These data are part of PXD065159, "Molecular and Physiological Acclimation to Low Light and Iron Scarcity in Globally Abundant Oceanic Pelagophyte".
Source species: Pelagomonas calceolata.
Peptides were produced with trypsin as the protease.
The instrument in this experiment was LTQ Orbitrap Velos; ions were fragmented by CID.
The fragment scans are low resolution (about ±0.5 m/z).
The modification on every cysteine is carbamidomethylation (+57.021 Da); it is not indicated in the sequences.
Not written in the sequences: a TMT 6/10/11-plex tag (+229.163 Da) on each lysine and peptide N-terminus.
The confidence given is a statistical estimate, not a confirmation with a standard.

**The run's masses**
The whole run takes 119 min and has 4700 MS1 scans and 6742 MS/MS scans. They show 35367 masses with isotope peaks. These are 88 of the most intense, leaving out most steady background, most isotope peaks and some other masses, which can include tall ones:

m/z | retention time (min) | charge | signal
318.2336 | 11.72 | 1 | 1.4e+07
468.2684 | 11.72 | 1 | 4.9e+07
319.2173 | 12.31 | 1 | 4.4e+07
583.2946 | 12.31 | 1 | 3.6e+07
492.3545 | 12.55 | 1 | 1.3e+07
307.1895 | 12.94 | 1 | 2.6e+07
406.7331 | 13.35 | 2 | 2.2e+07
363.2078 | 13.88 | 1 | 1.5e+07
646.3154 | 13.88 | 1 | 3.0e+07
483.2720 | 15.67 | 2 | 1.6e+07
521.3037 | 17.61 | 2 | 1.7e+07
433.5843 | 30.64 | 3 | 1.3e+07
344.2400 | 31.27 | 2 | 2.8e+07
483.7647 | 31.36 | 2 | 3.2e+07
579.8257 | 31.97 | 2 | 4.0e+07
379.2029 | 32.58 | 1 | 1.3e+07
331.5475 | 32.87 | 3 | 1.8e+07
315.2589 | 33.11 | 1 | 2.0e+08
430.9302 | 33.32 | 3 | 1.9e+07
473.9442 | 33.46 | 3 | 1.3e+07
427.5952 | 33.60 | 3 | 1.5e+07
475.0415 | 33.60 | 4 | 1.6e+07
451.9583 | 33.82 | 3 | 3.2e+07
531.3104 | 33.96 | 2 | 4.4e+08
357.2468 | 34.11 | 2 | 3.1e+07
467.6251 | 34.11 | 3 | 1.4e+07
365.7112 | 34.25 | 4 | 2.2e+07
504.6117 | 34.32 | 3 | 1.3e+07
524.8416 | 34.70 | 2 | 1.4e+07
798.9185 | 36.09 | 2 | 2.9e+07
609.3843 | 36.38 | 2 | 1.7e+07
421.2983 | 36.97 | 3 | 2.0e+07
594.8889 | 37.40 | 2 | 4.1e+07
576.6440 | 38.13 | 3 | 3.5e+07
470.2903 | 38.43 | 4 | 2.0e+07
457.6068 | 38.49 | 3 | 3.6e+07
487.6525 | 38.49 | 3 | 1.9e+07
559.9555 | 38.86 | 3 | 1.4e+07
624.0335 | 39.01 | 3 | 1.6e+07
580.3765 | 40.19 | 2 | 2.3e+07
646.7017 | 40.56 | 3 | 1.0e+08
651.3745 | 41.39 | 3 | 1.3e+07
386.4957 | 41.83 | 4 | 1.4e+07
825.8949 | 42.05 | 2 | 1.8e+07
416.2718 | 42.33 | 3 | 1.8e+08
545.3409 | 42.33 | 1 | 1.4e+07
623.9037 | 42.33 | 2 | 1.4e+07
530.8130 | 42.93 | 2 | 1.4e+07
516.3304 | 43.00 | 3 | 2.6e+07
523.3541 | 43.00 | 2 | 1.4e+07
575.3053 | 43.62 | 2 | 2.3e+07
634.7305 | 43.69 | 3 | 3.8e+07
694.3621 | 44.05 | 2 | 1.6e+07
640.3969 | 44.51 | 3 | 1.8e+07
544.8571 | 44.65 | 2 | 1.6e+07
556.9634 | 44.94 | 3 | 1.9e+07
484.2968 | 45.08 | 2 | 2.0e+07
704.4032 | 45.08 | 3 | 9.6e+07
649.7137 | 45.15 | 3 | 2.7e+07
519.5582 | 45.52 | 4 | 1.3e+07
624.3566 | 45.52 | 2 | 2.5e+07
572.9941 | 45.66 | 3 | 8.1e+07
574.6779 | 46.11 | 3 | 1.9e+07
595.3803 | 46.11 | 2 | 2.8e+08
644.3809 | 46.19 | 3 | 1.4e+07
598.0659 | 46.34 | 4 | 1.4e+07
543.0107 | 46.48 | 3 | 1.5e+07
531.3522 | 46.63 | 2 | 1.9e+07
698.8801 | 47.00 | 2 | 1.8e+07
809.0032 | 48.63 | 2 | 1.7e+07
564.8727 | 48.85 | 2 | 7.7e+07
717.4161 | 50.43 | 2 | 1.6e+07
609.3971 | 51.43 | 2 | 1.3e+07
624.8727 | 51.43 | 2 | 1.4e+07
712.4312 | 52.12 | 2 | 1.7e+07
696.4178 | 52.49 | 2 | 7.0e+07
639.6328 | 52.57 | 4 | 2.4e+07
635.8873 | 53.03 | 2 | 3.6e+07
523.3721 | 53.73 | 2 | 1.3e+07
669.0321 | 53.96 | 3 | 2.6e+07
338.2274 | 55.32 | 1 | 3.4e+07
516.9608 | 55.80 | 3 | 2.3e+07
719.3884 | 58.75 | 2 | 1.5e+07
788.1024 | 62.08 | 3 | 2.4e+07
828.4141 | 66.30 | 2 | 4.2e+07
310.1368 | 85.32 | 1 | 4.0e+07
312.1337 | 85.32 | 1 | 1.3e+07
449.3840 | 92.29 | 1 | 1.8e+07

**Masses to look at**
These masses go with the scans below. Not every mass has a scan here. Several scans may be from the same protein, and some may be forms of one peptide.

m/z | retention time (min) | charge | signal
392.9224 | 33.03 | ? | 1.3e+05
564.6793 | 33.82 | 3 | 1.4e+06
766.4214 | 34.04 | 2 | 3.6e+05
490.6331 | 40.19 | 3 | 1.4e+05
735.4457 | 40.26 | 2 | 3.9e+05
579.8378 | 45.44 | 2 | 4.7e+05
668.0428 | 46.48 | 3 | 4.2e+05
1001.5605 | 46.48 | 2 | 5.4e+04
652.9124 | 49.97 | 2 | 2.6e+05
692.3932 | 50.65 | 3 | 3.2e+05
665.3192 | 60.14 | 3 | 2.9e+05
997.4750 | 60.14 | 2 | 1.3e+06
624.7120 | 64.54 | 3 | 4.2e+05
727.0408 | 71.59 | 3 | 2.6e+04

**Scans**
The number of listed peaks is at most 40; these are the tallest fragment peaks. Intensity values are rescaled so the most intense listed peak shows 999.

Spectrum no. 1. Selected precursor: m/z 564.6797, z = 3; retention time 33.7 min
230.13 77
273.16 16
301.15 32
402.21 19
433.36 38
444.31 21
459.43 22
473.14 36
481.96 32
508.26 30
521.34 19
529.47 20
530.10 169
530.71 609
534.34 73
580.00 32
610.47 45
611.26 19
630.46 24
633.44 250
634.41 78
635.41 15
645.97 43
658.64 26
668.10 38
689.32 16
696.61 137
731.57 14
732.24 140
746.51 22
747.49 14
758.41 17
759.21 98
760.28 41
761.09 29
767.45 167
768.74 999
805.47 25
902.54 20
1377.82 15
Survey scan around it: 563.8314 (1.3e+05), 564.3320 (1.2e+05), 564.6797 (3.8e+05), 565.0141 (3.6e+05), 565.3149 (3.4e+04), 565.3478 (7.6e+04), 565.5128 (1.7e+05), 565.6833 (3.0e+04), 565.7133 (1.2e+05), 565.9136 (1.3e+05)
Ranking: {"ATAGKGDVTGK": "99%"}
Peak annotations: 433.36: y2 +GK, 534.34: y3 +T, 633.44: y4 +V, 805.47: y6 +GD, 610.47: y8++ +GK, 645.97: y9++ +A, 696.61: y10++ +T, 301.15: b1 +A, 402.21: b2 +T, 444.31: b5++ +AGK, 530.71: b7++ +GD, 580.00: b8++ +V, 630.46: b9++ +T, 634.41: y4 iso1

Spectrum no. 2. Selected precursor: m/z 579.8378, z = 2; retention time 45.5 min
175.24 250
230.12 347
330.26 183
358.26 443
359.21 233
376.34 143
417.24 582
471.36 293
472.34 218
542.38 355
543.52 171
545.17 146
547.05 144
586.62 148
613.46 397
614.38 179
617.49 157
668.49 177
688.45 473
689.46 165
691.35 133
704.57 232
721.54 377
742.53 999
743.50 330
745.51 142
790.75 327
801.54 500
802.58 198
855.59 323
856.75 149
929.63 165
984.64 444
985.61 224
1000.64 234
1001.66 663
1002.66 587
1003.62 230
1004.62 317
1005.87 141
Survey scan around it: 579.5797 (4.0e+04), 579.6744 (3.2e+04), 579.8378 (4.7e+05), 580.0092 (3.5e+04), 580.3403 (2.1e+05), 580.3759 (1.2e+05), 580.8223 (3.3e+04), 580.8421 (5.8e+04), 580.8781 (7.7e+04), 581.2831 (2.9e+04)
Ranking: {"QLAAELER": "99%"}
Peak annotations: 175.24: y1 +R, 417.24: y3 +LE, 617.49: y5 +AE, 688.45: y6 +A, 801.54: y7 +L, 358.26: b1 +Q, 471.36: b2 +L, 542.38: b3 +A, 613.46: b4 +A, 742.53: b5 +E, 855.59: b6 +L, 984.64: b7 +E, 330.26: a1, 543.52: b3 iso1, 614.38: b4 iso1, 689.46: y6 iso1, 743.50: b5 iso1, 802.58: y7 iso1, 856.75: b6 iso1, 985.61: b7 iso1

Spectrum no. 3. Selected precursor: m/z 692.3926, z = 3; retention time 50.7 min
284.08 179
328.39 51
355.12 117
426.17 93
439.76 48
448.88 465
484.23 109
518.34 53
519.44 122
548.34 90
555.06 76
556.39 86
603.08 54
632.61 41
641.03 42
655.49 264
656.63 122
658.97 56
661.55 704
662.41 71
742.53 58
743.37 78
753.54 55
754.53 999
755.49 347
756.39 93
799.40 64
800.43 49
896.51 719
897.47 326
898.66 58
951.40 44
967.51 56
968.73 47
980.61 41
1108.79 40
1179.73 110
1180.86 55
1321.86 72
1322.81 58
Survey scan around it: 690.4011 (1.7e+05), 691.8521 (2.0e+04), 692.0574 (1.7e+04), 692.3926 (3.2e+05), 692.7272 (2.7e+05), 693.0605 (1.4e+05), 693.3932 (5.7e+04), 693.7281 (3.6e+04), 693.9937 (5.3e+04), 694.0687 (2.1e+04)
Ranking: {"VQVVVPEGAAPGSHMLVR": "99%"}
Peak annotations: 518.34: y4, 742.53: y6 +SH, 799.40: y7 +G, 896.51: y8 +P, 448.88: y8++, 967.51: y9 +A, 484.23: y9++, 548.34: y11++ +GA, 661.55: y13++ +PE, 556.39: b3 +VQV, 754.53: b5 +VV, 980.61: b7 +PE, 519.44: b8++ +G, 1108.79: b9 +A, 555.06: b9++, 1179.73: b10 +A, 655.49: b4 or y5, 755.49: b5 iso1, 897.47: y8 iso1, 1180.86: b10 iso1

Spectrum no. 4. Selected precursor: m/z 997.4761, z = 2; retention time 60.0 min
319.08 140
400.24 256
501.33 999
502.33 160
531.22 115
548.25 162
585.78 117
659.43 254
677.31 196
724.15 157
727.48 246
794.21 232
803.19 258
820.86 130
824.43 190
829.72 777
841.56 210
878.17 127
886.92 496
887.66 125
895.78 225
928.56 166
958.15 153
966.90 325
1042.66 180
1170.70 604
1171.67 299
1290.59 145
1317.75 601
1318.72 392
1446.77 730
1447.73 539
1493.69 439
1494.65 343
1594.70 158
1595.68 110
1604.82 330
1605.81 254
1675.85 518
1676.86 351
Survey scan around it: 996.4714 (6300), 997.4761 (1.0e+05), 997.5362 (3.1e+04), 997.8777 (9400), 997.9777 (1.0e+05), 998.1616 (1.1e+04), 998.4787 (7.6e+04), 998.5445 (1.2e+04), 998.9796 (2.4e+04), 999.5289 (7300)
Ranking: {"GITPENSNQFEGTANW": "99%"}
Peak annotations: 319.08: y2 +NW, 548.25: y5 +GTA, 677.31: y6 +E, 824.43: y7 +F, 1493.69: y13, 1594.70: y14 +T, 400.24: b2 +GI, 501.33: b3 +T, 727.48: b5 +PE, 841.56: b6 +N, 928.56: b7 +S, 1042.66: b8 +N, 1170.70: b9 +Q, 1317.75: b10 +F, 1446.77: b11 +E, 1604.82: b13 +GT, 1675.85: b14 +A, 531.22: y5-NH3, 659.43: y6-H2O, 502.33: b3 iso1, 1171.67: b9 iso1, 1318.72: b10 iso1, 1447.73: b11 iso1, 1494.65: y13 iso1, 1595.68: y14 iso1, 1605.81: b13 iso1, 1676.86: b14 iso1

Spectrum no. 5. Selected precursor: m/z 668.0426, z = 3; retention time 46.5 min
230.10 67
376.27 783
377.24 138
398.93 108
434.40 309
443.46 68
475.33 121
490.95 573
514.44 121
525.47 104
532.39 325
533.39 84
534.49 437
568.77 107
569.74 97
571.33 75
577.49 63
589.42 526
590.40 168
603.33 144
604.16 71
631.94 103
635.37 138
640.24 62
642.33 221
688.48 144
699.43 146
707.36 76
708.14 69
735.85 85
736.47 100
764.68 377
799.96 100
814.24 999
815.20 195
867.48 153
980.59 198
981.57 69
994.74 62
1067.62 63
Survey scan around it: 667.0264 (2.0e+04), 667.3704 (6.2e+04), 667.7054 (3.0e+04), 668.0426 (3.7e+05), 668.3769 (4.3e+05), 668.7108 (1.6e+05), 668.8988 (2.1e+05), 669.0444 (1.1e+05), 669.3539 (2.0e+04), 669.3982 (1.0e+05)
Ranking: {"AAAAGAGPALSSCVGGVK": "99%"}
Peak annotations: 376.27: y1 +K, 475.33: y2 +V, 532.39: y3 +G, 589.42: y4 +G, 688.48: y5 +V, 443.46: b3 +AAA, 571.33: b5 +AG, 642.33: b6 +A, 699.43: b7 +G, 398.93: b8++ +P, 867.48: b9 +A, 434.40: b9++, 980.59: b10 +L, 490.95: b10++, 1067.62: b11 +S, 534.49: b11++, 735.85: b15++, 764.68: b16++ +G, 814.24: b17++ +V, 525.47: b11-H2O++, 514.44: b4 or y3-H2O, 568.77: y9++ or b12-H2O++, 377.24: y1 iso1, 533.39: y3 iso1, 590.40: y4 iso1, 981.57: b10 iso1

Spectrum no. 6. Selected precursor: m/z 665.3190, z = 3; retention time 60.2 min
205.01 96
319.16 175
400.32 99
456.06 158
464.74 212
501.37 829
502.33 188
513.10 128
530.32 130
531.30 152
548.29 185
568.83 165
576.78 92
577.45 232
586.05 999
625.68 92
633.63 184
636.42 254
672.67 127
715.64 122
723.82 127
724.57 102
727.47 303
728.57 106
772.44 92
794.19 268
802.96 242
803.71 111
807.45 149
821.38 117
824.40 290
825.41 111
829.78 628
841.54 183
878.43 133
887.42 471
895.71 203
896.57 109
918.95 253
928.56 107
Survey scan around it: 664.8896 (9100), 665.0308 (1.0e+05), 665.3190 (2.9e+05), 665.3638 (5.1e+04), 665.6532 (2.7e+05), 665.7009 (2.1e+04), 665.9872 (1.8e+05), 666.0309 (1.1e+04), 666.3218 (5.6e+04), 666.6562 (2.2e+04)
Same neutral mass as scan 4, in a different charge state and at about the same time. Shared peaks include scan 4's b2, b3, b5, b6, b7, y2, y5 and y7.
Ranking: {"GITPENSNQFEGTANW": "99%"}
Peak annotations: 205.01: y1 +W, 319.16: y2 +N, 548.29: y5 +GTA, 824.40: y7 +FE, 400.32: b2 +GI, 501.37: b3 +T, 727.47: b5 +PE, 841.54: b6 +N, 928.56: b7 +S, 586.05: b9++ +NQ, 723.82: b11++ +FE, 802.96: b13++ +GT, 895.71: b15++ +AN, 530.32: y5-H2O, 531.30: y5-NH3, 829.78: b14-H2O++, 502.33: b3 iso1, 728.57: b5 iso1, 825.41: y7 iso1

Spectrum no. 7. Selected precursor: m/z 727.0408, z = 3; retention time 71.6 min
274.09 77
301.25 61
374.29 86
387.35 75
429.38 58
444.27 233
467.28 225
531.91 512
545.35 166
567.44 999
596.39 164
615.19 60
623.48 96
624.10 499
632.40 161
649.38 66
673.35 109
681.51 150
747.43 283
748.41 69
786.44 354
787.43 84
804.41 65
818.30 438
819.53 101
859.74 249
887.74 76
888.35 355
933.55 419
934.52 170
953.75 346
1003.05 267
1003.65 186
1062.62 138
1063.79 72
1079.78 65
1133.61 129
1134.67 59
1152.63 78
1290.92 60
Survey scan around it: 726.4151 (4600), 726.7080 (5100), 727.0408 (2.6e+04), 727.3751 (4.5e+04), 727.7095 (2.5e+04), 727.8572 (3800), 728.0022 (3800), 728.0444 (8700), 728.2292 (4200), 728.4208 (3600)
Ranking: {"EADQLFEALDADSTGLVR": "99%"}
Peak annotations: 274.09: y2 +VR, 387.35: y3 +L, 444.27: y4 +G, 632.40: y6 +ST, 747.43: y7 +D, 374.29: y7++, 467.28: y9++ +DA, 673.35: b4, 786.44: b5 +L, 1062.62: b7 +FE, 531.91: b7++, 1133.61: b8 +A, 567.44: b8++, 681.51: b10++ +LD, 953.75: b16++, 1003.05: b17++ +V, 545.35: y5 or b3, 624.10: b9++ or y12++, 933.55: b6 or y9, 748.41: y7 iso1, 787.43: b5 iso1, 1063.79: b7 iso1, 1134.67: b8 iso1

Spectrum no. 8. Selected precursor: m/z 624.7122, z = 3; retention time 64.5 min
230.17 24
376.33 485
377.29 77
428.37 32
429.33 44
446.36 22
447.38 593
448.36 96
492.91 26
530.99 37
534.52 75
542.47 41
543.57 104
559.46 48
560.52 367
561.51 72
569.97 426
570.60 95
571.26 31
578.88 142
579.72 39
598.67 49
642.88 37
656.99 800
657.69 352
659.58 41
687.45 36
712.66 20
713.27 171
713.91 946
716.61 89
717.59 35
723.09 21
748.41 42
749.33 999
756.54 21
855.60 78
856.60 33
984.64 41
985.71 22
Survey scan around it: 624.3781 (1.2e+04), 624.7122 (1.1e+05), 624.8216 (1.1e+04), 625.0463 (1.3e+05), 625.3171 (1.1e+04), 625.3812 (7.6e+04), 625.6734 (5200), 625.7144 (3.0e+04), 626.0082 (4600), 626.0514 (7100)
Ranking: {"QLVDAVETAGVLAK": "99%"}
Peak annotations: 376.33: y1 +K, 447.38: y2 +A, 560.52: y3 +L, 659.58: y4 +V, 716.61: y5 +G, 756.54: b5, 855.60: b6 +V, 984.64: b7 +E, 492.91: b7++, 543.57: b8++ +T, 578.88: b9++ +A, 656.99: b11++ +GV, 713.91: b12++ +L, 749.33: b13++ +A, 534.52: b8-H2O++, 569.97: b9-H2O++, 377.29: y1 iso1, 448.36: y2 iso1, 561.51: y3 iso1, 717.59: y5 iso1, 856.60: b6 iso1, 985.71: b7 iso1

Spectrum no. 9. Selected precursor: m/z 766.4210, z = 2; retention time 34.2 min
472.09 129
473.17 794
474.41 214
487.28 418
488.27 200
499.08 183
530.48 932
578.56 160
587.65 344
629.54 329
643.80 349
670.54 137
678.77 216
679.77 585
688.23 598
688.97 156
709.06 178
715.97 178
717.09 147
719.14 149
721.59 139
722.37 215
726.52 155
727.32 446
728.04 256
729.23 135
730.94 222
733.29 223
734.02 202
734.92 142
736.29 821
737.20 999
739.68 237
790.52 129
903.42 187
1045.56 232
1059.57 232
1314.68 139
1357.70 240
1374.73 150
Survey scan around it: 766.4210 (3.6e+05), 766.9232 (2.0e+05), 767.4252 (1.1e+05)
Ranking: {"GADRLSSEQLAR": "75%", "none of these": "25%"}
Peak annotations: 487.28: y4, 790.52: y7 +SSE, 903.42: y8 +L, 1059.57: y9 +R, 530.48: y9++, 473.17: b3 +GAD, 1045.56: b8, 643.80: b10++ +QL, 1357.70: b11 +A, 587.65: y10++ or b9++

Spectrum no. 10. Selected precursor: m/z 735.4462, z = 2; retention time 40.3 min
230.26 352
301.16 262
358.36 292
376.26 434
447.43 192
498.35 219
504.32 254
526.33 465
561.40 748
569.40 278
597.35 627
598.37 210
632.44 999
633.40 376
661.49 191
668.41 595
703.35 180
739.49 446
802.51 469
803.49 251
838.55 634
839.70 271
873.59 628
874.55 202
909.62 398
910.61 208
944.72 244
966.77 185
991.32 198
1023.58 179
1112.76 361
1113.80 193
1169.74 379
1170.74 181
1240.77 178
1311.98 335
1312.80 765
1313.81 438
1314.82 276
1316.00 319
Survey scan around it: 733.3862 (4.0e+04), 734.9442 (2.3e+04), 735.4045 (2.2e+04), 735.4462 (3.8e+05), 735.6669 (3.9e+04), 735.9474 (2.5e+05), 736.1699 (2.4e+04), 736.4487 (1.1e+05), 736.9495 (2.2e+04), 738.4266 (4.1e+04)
Ranking: {"AGPAAAAVAGGAK": "99%"}
Peak annotations: 376.26: y1 +K, 447.43: y2 +A, 504.32: y3 +G, 561.40: y4 +G, 632.44: y5 +A, 802.51: y7 +AV, 873.59: y8 +A, 944.72: y9 +A, 1112.76: y11 +PA, 1169.74: y12 +G, 301.16: b1 +A, 358.36: b2 +G, 526.33: b4 +PA, 597.35: b5 +A, 668.41: b6 +A, 739.49: b7 +A, 838.55: b8 +V, 909.62: b9 +A, 966.77: b10 +G, 1023.58: b11 +G, 498.35: a4, 569.40: a5, 598.37: b5 iso1, 633.40: y5 iso1, 803.49: y7 iso1, 839.70: b8 iso1, 874.55: y8 iso1, 910.61: b9 iso1, 1113.80: y11 iso1, 1170.74: y12 iso1

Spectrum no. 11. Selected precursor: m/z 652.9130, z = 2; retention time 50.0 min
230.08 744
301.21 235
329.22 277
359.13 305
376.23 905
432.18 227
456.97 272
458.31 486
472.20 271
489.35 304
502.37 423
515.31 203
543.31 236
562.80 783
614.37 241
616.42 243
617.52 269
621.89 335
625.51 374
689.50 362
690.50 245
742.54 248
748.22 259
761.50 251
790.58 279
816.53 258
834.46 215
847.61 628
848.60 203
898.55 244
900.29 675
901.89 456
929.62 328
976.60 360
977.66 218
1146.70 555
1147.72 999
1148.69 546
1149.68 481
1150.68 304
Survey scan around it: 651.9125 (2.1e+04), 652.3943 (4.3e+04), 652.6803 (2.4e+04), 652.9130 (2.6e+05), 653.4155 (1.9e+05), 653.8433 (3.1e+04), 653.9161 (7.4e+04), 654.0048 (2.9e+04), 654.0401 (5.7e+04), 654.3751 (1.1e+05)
Ranking: {"VEGTSLLK": "99%"}
Peak annotations: 376.23: y1 +K, 489.35: y2 +L, 689.50: y4 +SL, 790.58: y5 +T, 847.61: y6 +G, 976.60: y7 +E, 329.22: b1 +V, 458.31: b2 +E, 515.31: b3 +G, 616.42: b4 +T, 816.53: b6 +SL, 929.62: b7 +L, 301.21: a1, 848.60: y6 iso1, 977.66: y7 iso1

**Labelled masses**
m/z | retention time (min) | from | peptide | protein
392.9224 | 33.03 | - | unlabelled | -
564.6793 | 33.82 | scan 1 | ATAGKGDVTGK | Uncharacterized protein (A0A8J2X4N4)
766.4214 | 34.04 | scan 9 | GADRLSSEQLAR (uncertain) | ABC1 atypical kinase-like domain-containing protein (A0A7S3ZKD4), if the peptide is right
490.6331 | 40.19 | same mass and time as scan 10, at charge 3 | AGPAAAAVAGGAK | Uncharacterized protein (A0A8J2X4N4)
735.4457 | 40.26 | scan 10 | AGPAAAAVAGGAK | Uncharacterized protein (A0A8J2X4N4)
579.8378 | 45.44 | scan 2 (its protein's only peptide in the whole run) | QLAAELER | Kinesin-like protein (A0A8J2X0E0) (rests on one peptide)
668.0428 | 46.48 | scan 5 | AAAAGAGPALSSCVGGVK | Uncharacterized protein (A0A8J2X4N4)
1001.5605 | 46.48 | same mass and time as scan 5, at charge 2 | AAAAGAGPALSSCVGGVK | Uncharacterized protein (A0A8J2X4N4)
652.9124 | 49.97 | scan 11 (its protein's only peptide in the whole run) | VEGTSLLK | Uncharacterized protein (A0A8J2SVY1) (rests on one peptide)
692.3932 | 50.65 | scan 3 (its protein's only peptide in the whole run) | VQVVVPEGAAPGSHMLVR | Altered inheritance of mitochondria protein 24, mitochondrial (A0A8J2X2B5) (rests on one peptide)
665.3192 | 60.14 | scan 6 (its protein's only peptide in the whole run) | GITPENSNQFEGTANW | Dimethylmenaquinone methyltransferase (A0A8J2SZ01) (rests on one peptide)
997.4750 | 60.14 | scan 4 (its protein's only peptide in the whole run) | GITPENSNQFEGTANW | Dimethylmenaquinone methyltransferase (A0A8J2SZ01) (rests on one peptide)
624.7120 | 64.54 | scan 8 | QLVDAVETAGVLAK | ABC1 atypical kinase-like domain-containing protein (A0A7S3ZKD4)
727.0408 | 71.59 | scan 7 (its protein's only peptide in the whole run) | EADQLFEALDADSTGLVR | Calmodulin (A0A7S4E5W4) (rests on one peptide)

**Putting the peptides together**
- Scans 1, 5 and 10: 3 peptides of Uncharacterized protein (PECAL_6P08020, A0A8J2X4N4). These scans cover residues 159-169, 224-236 and 398-415 of its 546 residues.